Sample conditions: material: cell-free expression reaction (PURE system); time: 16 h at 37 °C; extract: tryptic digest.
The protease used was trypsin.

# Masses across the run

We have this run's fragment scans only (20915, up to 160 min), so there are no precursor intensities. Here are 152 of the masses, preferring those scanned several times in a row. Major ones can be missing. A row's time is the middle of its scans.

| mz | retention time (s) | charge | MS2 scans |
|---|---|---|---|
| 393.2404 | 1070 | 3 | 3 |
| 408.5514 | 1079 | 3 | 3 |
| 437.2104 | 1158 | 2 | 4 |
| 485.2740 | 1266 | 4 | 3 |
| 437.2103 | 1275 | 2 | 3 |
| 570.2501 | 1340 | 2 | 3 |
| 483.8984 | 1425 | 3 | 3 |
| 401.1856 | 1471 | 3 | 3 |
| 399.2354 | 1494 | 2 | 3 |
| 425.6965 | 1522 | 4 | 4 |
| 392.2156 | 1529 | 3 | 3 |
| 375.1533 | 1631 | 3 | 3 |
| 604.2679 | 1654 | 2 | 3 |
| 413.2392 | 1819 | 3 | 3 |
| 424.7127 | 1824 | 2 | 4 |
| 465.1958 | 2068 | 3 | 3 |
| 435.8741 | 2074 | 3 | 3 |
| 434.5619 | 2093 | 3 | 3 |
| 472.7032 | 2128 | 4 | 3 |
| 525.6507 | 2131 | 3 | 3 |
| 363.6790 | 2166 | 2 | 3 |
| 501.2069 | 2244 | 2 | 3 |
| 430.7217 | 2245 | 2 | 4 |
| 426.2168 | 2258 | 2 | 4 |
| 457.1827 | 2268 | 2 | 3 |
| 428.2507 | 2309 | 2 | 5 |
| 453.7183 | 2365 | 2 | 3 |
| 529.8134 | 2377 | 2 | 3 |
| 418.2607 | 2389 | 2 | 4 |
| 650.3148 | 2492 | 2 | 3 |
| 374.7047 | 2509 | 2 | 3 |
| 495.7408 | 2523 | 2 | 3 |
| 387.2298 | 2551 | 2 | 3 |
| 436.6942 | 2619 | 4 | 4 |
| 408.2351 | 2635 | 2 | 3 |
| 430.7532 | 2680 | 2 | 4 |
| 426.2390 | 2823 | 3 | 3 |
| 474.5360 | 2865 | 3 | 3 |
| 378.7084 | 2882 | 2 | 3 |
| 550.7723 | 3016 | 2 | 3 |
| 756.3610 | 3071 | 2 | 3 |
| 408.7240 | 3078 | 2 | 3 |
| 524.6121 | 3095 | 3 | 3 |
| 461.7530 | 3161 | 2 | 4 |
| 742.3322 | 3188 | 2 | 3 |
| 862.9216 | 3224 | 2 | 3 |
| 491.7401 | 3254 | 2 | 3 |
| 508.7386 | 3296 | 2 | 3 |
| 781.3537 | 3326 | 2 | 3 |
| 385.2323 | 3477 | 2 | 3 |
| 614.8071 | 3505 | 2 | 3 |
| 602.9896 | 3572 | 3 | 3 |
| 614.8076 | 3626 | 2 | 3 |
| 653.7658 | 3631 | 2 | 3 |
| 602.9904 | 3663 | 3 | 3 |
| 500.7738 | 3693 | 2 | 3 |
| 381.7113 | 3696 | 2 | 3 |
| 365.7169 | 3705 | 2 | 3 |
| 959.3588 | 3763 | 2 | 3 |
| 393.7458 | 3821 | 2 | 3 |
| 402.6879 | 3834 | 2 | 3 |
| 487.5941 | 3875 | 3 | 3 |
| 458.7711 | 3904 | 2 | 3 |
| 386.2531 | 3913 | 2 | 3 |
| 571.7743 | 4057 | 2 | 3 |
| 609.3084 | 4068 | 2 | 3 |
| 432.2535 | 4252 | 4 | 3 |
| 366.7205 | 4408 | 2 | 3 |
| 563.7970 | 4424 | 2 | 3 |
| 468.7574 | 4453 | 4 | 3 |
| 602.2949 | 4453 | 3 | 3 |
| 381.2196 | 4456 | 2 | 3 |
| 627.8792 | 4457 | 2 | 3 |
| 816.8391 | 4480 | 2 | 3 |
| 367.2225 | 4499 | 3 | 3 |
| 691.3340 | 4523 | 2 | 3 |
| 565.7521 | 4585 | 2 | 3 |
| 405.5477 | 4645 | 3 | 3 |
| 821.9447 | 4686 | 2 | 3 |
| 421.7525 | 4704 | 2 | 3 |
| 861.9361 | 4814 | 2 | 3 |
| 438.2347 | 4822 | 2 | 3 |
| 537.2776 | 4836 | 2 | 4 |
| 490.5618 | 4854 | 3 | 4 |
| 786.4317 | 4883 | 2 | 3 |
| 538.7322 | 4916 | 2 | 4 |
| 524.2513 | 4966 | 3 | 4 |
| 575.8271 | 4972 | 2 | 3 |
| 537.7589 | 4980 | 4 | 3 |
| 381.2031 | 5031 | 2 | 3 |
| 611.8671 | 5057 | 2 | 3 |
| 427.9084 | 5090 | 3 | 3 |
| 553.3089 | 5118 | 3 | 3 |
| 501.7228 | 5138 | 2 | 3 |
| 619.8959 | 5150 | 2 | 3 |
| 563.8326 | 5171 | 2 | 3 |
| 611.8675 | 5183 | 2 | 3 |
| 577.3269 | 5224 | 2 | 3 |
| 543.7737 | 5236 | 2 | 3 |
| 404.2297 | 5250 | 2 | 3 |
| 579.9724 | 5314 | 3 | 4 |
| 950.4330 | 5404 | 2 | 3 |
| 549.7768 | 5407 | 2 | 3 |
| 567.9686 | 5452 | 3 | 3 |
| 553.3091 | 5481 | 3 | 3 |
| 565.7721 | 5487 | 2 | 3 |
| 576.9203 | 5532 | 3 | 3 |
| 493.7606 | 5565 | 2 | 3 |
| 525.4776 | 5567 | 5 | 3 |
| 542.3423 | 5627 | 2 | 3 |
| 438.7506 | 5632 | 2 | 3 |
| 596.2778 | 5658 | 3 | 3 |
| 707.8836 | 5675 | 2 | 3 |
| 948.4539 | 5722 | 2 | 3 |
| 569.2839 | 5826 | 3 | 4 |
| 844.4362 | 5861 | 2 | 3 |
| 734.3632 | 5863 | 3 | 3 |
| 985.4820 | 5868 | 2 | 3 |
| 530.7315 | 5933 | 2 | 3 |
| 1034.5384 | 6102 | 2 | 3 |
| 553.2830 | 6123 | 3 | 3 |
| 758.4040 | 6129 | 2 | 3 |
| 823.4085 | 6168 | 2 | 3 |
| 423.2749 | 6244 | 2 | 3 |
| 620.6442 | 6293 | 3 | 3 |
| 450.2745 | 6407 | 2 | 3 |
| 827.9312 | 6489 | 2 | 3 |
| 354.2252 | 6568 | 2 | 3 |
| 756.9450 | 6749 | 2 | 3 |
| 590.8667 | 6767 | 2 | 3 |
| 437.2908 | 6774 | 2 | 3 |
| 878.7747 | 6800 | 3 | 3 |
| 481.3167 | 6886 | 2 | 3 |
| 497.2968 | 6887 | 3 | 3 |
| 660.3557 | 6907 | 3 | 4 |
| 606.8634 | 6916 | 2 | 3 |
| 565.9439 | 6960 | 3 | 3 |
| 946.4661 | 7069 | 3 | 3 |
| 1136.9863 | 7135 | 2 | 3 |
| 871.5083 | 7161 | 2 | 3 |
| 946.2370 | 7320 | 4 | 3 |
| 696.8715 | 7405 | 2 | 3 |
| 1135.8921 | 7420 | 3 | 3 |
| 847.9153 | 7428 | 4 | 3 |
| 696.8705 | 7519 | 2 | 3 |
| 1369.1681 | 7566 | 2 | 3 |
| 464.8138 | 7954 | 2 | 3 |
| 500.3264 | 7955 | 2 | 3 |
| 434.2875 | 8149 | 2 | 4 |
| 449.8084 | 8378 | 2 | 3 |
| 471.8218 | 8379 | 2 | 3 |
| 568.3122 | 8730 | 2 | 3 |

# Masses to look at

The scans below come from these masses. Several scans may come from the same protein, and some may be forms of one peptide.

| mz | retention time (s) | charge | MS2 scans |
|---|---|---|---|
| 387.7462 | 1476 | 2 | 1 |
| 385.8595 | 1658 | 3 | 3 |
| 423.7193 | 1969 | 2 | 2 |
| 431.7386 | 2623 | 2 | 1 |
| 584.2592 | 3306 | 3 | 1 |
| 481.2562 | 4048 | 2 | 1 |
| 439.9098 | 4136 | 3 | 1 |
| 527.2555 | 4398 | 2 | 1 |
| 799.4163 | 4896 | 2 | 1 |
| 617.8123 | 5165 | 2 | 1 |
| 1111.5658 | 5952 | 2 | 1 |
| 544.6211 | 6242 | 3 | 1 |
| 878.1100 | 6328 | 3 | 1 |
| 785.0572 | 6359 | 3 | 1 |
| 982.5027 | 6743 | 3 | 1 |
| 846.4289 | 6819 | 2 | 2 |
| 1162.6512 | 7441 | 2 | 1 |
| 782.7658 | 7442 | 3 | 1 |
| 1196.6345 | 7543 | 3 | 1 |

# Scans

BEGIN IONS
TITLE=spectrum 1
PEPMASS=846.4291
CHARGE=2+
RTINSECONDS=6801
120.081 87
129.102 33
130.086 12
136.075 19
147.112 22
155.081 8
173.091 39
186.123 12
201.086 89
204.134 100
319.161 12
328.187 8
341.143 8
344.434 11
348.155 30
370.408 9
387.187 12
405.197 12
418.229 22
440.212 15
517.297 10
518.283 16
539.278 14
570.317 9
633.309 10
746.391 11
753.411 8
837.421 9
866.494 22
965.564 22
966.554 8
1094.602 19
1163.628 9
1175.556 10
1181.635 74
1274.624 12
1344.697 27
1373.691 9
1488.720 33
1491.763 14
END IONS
Assigned peaks: no assignments
Potential peptides: no reliable match

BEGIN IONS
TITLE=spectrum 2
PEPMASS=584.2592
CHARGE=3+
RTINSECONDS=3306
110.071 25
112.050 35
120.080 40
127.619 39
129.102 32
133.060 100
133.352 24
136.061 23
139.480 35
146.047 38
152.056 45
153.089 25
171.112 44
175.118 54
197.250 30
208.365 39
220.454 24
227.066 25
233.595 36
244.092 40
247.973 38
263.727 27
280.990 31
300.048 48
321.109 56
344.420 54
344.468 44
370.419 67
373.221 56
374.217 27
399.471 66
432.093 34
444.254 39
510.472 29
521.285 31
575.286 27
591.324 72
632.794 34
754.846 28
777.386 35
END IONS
Assigned peaks: 120.08 Imm-F, 175.12 y1, 227.07 b2-NH3, 244.09 b2, 374.22 y3, 521.29 y4, 575.29 y9++, 632.79 y10++
Potential peptides: {"DQNEDIDREDFAQR": 0.90}
Protein: Recombination-associated protein RdgC (rdgC, Q8XEA1, Escherichia coli)

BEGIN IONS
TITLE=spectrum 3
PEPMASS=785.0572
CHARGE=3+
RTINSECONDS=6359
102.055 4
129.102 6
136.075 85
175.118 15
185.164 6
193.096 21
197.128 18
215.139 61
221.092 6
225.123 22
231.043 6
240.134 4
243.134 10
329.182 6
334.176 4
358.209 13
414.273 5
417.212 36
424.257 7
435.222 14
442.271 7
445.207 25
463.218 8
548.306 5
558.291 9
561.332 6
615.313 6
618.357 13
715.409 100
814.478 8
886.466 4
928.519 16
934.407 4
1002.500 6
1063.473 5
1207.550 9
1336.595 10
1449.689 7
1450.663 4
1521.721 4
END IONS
Assigned peaks: 102.06 a1, 136.08 Imm-Y, 175.12 y1, 193.10 internal-GY-CO, 197.13 internal-VP, 215.14 a2, 221.09 internal-GY, 225.12 b2-H2O, 243.13 b2, 329.18 internal-GSLA, 334.18 internal-LGY, 358.21 y7++, 435.22 a4, 445.21 b4-H2O, 463.22 b4, 558.29 b5-H2O, 561.33 y5, 615.31 b6-H2O, 618.36 y6, 715.41 y7, 814.48 y8, 886.47 b9-H2O, 928.52 y9, 1336.60 y10, 1449.69 y11
Potential peptides: {"ELGYLGSLAIC(gsh)NVPGSSLVR": 0.90}
Protein: Glutamine--fructose-6-phosphate aminotransferase [isomerizing] (glmS, Q8XEG2, Escherichia coli)

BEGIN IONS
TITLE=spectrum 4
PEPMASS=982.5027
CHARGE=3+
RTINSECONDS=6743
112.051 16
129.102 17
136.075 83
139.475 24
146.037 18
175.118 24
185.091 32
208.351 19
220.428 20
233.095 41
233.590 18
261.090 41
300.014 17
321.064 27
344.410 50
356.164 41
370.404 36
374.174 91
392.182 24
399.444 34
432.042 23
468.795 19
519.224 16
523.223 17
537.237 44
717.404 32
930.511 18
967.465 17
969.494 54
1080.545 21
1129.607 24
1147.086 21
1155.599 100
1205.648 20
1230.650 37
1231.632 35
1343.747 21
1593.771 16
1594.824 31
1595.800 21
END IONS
Assigned peaks: 136.08 Imm-Y, 175.12 y1, 233.10 a2, 261.09 b2, 356.16 b3-H2O, 374.17 b3, 519.22 b4-H2O, 537.24 b4, 717.40 y6, 930.51 y8, 1129.61 y10, 1147.09 y21-NH3++, 1155.60 y21++, 1230.65 y11, 1343.75 y12, 1594.82 y14
Potential peptides: {"EMIYVPGDLFSVNHLTAQNVPNLFAR": 0.90}
Protein: Phosphatidylserine decarboxylase proenzyme (psd, P0A8K3, Escherichia coli)

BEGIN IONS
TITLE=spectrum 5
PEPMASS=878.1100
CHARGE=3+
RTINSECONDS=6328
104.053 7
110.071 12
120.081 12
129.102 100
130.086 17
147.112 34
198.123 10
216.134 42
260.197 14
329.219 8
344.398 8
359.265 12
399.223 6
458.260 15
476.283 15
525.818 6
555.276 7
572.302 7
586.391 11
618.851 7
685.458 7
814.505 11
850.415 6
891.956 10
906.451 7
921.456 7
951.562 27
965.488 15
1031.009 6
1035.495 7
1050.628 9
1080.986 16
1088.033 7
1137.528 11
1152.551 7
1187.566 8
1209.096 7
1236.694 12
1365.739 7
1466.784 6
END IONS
Assigned peaks: 104.05 Imm-M, 110.07 Imm-H, 120.08 Imm-F, 129.10 y1-H2O, 130.09 y1-NH3, 147.11 y1, 198.12 b2-H2O, 216.13 b2, 260.20 y2, 329.22 b3, 359.27 y3, 458.26 b4, 476.28 y8++, 525.82 y9++, 555.28 b5-NH3, 572.30 b5, 586.39 y5, 618.85 y11++, 685.46 y6, 814.51 y7, 850.42 b7, 891.96 y16++, 921.46 b8, 951.56 y8, 965.49 y17++, 1031.01 y18++, 1035.50 b9, 1050.63 y9, 1080.99 b19++, 1088.03 y19++, 1137.53 b20++, 1152.55 y20++, 1209.10 y21++, 1236.69 y11, 1365.74 y12, 1466.78 y13
Potential peptides: {"SKLENMFANMTEGEVHEVNIVLK": 0.99}
Protein: Translation initiation factor IF-2 (infB, P0A706, Escherichia coli)

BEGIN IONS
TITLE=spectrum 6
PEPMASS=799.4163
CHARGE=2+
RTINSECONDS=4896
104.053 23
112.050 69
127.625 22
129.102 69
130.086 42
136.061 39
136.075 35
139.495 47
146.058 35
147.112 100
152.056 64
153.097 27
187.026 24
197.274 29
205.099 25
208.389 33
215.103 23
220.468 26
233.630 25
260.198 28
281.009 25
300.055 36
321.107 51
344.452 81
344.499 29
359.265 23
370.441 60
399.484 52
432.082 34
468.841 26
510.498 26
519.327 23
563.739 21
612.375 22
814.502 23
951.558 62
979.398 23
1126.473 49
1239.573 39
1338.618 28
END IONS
Against scan 5, the neutral mass is about 1034.49 Da lighter. Recurring here: that scan's y1, y2, y3, y7 and y8. Shifted by that mass, divided by the ion's charge: that scan's b19++ to 563.74 (b10++ here).
Assigned peaks: 104.05 Imm-M, 129.10 y1-H2O, 130.09 y1-NH3, 147.11 y1, 205.10 a2, 260.20 y2, 359.27 y3, 563.74 b10++, 814.50 y7, 951.56 y8, 1126.47 b10, 1239.57 b11, 1338.62 b12
Potential peptides: {"MTEGEVHEVNIVLK": 0.85}
Protein: Translation initiation factor IF-2 (infB, P0A706, Escherichia coli)

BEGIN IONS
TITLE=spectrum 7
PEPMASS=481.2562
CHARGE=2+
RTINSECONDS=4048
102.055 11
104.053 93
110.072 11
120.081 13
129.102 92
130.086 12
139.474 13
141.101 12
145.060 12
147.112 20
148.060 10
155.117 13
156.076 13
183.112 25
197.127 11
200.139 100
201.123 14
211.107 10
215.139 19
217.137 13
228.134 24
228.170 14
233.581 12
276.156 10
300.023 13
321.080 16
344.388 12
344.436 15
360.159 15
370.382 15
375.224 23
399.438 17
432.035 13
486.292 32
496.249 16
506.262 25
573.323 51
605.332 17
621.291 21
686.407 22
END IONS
Assigned peaks: 102.06 Imm-E, 104.05 Imm-M, 129.10 y1-H2O, 130.09 y1-NH3, 145.06 b2, 147.11 y1, 486.29 y4, 573.32 y5, 686.41 y6
Potential peptides: {"SGMLSPELK": 0.99}
Protein: Translation initiation factor IF-2 (infB, P0A706, Escherichia coli)

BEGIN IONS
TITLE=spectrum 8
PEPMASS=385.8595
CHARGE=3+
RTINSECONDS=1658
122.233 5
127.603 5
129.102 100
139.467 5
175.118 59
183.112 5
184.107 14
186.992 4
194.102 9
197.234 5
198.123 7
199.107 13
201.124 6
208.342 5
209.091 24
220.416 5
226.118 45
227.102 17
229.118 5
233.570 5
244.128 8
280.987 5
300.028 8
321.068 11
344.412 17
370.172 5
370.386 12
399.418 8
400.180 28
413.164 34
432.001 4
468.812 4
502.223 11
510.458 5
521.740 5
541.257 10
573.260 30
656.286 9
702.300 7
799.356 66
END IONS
Assigned peaks: 175.12 y1, 194.10 y3++, 201.12 a2, 229.12 b2, 370.17 y3-NH3, 400.18 y7++, 413.16 internal-PEAD, 502.22 y4, 521.74 y9++, 573.26 y5, 702.30 y6, 799.36 y7
Potential peptides: {"IDKPEADPDR": 0.99}
Protein: Translation initiation factor IF-2 (infB, P0A706, Escherichia coli)

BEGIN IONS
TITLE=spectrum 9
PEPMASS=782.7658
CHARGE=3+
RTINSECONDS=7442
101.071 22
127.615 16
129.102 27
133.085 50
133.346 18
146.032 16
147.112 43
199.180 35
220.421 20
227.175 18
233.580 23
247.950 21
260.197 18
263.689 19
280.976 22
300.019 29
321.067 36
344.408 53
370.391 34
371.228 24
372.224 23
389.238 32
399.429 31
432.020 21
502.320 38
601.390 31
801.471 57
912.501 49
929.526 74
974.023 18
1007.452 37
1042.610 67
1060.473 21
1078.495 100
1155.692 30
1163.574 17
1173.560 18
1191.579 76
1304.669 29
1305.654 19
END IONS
Assigned peaks: 101.07 a2, 129.10 y1-H2O, 147.11 y1, 199.18 internal-LL-CO, 227.18 internal-LL, 260.20 y2, 371.23 y3-H2O, 389.24 y3, 502.32 y4, 601.39 y5, 801.47 y7, 912.50 y8-NH3, 929.53 y8, 974.02 y17++, 1007.45 b10, 1042.61 y9, 1078.50 b11, 1155.69 y10, 1173.56 b12-H2O, 1191.58 b12, 1304.67 b13
Potential peptides: {"AGTGIDELLDAILLQAEVLELK, carrying a sodium ion in place of a proton (+21.982 Da) at an undetermined site": 0.90}
Protein: Translation initiation factor IF-2 (infB, P0A706, Escherichia coli)

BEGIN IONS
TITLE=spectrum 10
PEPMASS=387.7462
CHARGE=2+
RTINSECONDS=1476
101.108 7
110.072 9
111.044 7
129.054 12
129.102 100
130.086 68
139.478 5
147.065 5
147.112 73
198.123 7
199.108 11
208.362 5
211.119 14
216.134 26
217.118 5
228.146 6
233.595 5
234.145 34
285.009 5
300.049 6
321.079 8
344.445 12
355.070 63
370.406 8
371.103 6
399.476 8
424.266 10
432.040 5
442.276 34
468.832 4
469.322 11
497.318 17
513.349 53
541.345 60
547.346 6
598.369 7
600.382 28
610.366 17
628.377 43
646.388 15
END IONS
Assigned peaks: 101.11 Imm-K, 129.10 y1-H2O, 130.09 y1-NH3, 147.11 y1, 211.12 b2-NH3, 216.13 y2-H2O, 217.12 y2-NH3, 228.15 b2, 234.15 y2, 424.27 b4-H2O, 442.28 b4, 513.35 a5, 541.35 b5, 547.35 y5, 600.38 a6, 610.37 b6-H2O, 628.38 b6
Potential peptides: {"ARLTVSK": 0.99}
Protein: Large ribosomal subunit protein bL34 (rpmH, P0A7P7, Escherichia coli)

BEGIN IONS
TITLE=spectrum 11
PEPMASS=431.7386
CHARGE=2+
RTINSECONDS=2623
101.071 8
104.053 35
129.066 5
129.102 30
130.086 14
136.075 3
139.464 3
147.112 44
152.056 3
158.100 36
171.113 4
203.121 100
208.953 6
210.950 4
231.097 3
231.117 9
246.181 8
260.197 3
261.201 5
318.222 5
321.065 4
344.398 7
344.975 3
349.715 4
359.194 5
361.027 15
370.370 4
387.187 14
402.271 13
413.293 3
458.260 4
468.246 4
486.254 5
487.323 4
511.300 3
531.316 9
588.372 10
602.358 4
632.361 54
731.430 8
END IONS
Assigned peaks: 104.05 Imm-M, 129.10 y1-H2O, 130.09 y1-NH3, 147.11 y1, 203.12 a2, 231.10 internal-TE, 231.12 b2, 246.18 y2, 387.19 internal-VTEG, 402.27 y4, 531.32 y5, 632.36 y6, 731.43 y7
Potential peptides: {"MVTEGVVK": 0.99}
Protein: Translation initiation factor IF-2 (infB, P0A706, Escherichia coli)

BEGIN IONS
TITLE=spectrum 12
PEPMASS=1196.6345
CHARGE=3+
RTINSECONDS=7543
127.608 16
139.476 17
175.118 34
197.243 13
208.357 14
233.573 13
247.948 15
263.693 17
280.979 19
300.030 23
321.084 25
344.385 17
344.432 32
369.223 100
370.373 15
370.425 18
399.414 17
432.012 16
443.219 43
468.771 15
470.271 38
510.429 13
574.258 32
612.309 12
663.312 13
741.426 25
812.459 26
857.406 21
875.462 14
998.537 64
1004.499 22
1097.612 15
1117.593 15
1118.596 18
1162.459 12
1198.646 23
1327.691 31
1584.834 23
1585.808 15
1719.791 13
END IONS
Assigned peaks: 175.12 y1, 369.22 y3, 470.27 y4, 741.43 y7, 812.46 y8, 998.54 y9, 1097.61 y10, 1198.65 y11, 1327.69 y12, 1584.83 y15
Potential peptides: {"LFDTEFGPMAQILVGATIVGSIETVWAGTITPPR": 0.90}
Protein: Phosphatidylserine decarboxylase proenzyme (psd, P0A8K3, Escherichia coli)

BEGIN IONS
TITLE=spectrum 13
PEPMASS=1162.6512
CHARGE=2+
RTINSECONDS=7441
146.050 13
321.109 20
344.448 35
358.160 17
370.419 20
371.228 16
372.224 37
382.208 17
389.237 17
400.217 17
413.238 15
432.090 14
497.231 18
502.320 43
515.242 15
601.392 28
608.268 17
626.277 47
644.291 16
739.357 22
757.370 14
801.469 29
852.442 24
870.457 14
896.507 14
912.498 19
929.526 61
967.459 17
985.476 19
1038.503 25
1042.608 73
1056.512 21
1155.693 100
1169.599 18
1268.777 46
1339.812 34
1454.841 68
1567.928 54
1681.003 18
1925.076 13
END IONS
Relative to scan 9, this peptide measures about 21.99 Da lighter. Recurring here: that scan's y3, y4, y5, y7, y8, y9 and y10. Moved by the same mass: that scan's b10 to 985.48, b11 to 1056.51, b12 to 1169.60.
Assigned peaks: 358.16 internal-IDE, 371.23 y3-H2O, 372.22 a5, 382.21 b5-H2O, 389.24 y3, 400.22 b5, 413.24 internal-LLDA, 497.23 b6-H2O, 502.32 y4, 515.24 b6, 601.39 y5, 626.28 b7-H2O, 644.29 b7, 739.36 b8-H2O, 757.37 b8, 801.47 y7, 852.44 b9-H2O, 870.46 b9, 912.50 y8-NH3, 929.53 y8, 985.48 b10, 1038.50 b11-H2O, 1042.61 y9, 1056.51 b11, 1155.69 y10, 1169.60 b12, 1268.78 y11, 1339.81 y12, 1454.84 y13, 1567.93 y14, 1681.00 y15, 1925.08 y17
Potential peptides: {"AGTGIDELLDAILLQAEVLELK": 0.99}
Protein: Translation initiation factor IF-2 (infB, P0A706, Escherichia coli)

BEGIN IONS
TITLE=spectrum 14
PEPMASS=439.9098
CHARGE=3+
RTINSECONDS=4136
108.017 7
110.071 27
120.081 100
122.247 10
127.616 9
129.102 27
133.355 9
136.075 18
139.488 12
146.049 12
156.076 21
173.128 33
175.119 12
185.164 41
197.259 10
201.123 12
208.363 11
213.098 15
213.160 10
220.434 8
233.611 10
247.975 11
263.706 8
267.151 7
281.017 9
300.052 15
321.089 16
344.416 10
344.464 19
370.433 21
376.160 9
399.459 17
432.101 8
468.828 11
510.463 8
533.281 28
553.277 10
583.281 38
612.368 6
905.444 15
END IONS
Assigned peaks: 120.08 Imm-F, 175.12 y1, 185.16 a2, 213.16 b2, 533.28 y4, 553.28 y9++, 905.44 y7
Potential peptides: {"LVSIDEKPNFR": 0.90}
Protein: Riboflavin synthase (ribC, P0AFU8, Escherichia coli)

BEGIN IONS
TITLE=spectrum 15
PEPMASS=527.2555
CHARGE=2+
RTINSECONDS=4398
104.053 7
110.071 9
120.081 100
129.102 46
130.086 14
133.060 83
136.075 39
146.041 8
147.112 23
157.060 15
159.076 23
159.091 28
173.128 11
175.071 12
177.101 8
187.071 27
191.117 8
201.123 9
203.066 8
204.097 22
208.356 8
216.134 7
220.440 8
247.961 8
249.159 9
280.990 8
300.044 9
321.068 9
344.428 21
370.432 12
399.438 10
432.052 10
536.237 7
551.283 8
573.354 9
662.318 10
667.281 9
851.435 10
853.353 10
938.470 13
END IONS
Assigned peaks: 104.05 Imm-M, 120.08 Imm-F, 133.06 y1, 187.07 y2-NH3, 204.10 y2, 216.13 b2
Potential peptides: {"SKLENMFAN": 0.35}
Protein: Translation initiation factor IF-2 (infB, P0A706, Escherichia coli), if the peptide is right

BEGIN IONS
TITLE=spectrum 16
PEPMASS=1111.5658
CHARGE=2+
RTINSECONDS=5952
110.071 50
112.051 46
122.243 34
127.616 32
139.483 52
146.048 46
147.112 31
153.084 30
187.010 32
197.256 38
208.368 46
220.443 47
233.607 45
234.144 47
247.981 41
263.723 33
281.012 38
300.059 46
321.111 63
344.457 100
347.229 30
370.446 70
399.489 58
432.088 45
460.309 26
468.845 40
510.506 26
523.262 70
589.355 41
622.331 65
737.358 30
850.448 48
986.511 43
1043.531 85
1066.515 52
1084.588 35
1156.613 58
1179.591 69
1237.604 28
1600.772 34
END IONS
Assigned peaks: 110.07 Imm-H, 147.11 y1, 234.14 y2, 347.23 y3, 460.31 y4, 523.26 b5, 589.36 y5, 622.33 b6, 737.36 b7, 850.45 b8, 986.51 y9, 1043.53 y10, 1066.52 b10, 1156.61 y11, 1179.59 b11
Potential peptides: {"ISHGQVDLSELGPNADELLSK": 0.99}
Protein: Glutamine--fructose-6-phosphate aminotransferase [isomerizing] (glmS, Q8XEG2, Escherichia coli)

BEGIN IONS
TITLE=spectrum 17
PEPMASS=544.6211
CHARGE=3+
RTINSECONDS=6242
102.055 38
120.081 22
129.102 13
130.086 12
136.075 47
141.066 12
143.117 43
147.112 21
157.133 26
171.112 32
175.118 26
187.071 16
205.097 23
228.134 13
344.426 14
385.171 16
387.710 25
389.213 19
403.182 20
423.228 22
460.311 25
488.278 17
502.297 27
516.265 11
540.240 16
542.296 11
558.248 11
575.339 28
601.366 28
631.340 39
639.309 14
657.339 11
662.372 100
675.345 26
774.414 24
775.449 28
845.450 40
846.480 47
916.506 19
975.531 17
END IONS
Assigned peaks: 102.06 Imm-E, 129.10 y1-H2O, 130.09 y1-NH3, 147.11 y1, 187.07 b2, 403.18 internal-ISDS, 460.31 y4, 488.28 y9++, 540.24 b6-H2O, 558.25 b6, 575.34 y5, 639.31 b7-H2O, 662.37 y6, 775.45 y7, 846.48 y8, 975.53 y9
Potential peptides: {"ADVQGSVEAISDSLLK": 0.99}
Protein: Translation initiation factor IF-2 (infB, P0A706, Escherichia coli)

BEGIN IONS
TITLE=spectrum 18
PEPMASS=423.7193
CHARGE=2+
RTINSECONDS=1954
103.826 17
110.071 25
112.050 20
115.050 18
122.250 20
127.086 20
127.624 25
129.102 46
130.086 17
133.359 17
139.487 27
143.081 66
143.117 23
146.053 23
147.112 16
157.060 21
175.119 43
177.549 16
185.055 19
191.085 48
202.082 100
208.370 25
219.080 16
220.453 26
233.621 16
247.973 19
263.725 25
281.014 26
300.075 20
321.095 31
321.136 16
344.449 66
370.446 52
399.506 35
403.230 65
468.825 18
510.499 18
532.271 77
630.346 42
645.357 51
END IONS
Assigned peaks: 175.12 y1, 185.06 b2-NH3, 202.08 b2, 403.23 y3, 532.27 y4, 645.36 y5
Potential peptides: {"SNIEEVR": 0.99}
Protein: Glutamine--fructose-6-phosphate aminotransferase [isomerizing] (glmS, Q8XEG2, Escherichia coli)

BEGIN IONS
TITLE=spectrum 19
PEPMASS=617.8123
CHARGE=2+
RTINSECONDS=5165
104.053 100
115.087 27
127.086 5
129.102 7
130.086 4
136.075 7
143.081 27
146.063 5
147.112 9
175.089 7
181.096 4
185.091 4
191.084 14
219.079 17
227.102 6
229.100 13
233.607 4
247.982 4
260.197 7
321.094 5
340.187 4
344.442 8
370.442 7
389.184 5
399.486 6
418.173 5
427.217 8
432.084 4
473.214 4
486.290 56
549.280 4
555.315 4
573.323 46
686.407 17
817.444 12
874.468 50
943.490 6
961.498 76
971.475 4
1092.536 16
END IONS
Against scan 7, the neutral mass is about 273.11 Da heavier. Recurring here: scan 7's y1, y4, y5 and y6. Moved by the same mass: that scan's b2 to 418.17 (b5 here).
Assigned peaks: 104.05 Imm-M, 115.09 a2, 129.10 y1-H2O, 130.09 y1-NH3, 143.08 b2, 147.11 y1, 185.09 internal-SP, 191.08 internal-MS-CO, 219.08 internal-MS, 227.10 internal-PE, 260.20 y2, 340.19 internal-PEL, 389.18 internal-SGML, 418.17 b5, 427.22 internal-LSPE, 486.29 y4, 555.32 y5-H2O, 573.32 y5, 686.41 y6, 817.44 y7, 874.47 y8, 943.49 y9-H2O, 961.50 y9, 1092.54 y10
Potential peptides: {"AAMSGMLSPELK": 0.99}
Protein: Translation initiation factor IF-2 (infB, P0A706, Escherichia coli)

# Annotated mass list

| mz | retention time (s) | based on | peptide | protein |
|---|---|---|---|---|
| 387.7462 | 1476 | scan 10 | ARLTVSK | rpmH |
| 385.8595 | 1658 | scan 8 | IDKPEADPDR | infB |
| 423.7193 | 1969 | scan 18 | SNIEEVR | glmS |
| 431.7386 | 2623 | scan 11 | MVTEGVVK | infB |
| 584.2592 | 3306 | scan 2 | DQNEDIDREDFAQR | rdgC |
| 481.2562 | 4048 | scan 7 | SGMLSPELK | infB |
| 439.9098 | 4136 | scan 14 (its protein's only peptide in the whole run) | LVSIDEKPNFR | ribC (rests on one peptide) |
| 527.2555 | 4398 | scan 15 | SKLENMFAN (only a guess) | infB, if the peptide is right |
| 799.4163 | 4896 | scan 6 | MTEGEVHEVNIVLK | infB |
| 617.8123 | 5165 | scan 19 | AAMSGMLSPELK | infB |
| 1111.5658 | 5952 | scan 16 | ISHGQVDLSELGPNADELLSK | glmS |
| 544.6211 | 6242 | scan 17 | ADVQGSVEAISDSLLK | infB |
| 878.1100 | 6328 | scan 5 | SKLENMFANMTEGEVHEVNIVLK | infB |
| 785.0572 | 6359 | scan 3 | ELGYLGSLAIC(gsh)NVPGSSLVR | glmS |
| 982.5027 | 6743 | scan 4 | EMIYVPGDLFSVNHLTAQNVPNLFAR | psd |
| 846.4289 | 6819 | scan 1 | unlabelled | - |
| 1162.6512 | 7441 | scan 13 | AGTGIDELLDAILLQAEVLELK | infB |
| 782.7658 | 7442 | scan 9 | AGTGIDELLDAILLQAEVLELK, carrying a sodium ion in place of a proton (+21.982 Da) at an undetermined site | infB |
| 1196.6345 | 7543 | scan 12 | LFDTEFGPMAQILVGATIVGSIETVWAGTITPPR | psd |

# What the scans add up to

- Scans 3, 16 and 18: 3 peptides of Glutamine--fructose-6-phosphate aminotransferase [isomerizing] (glmS, Q8XEG2, Escherichia coli). These scans cover residues 272-292, 365-384 and 532-538 of its 609 residues.
- Scans 4 and 12: 2 peptides of Phosphatidylserine decarboxylase proenzyme (psd, P0A8K3, Escherichia coli). These scans cover residues 156-181 and 188-221 of its 322 residues.
- Scans 5, 6, 7, 8, 9, 11, 13, 17 and 19: 8 peptides of Translation initiation factor IF-2 (infB, P0A706, Escherichia coli). These scans cover residues 500-509, 537-558, 672-710, 780-791 and 816-823 of its 890 residues. Scan 15 may belong here too.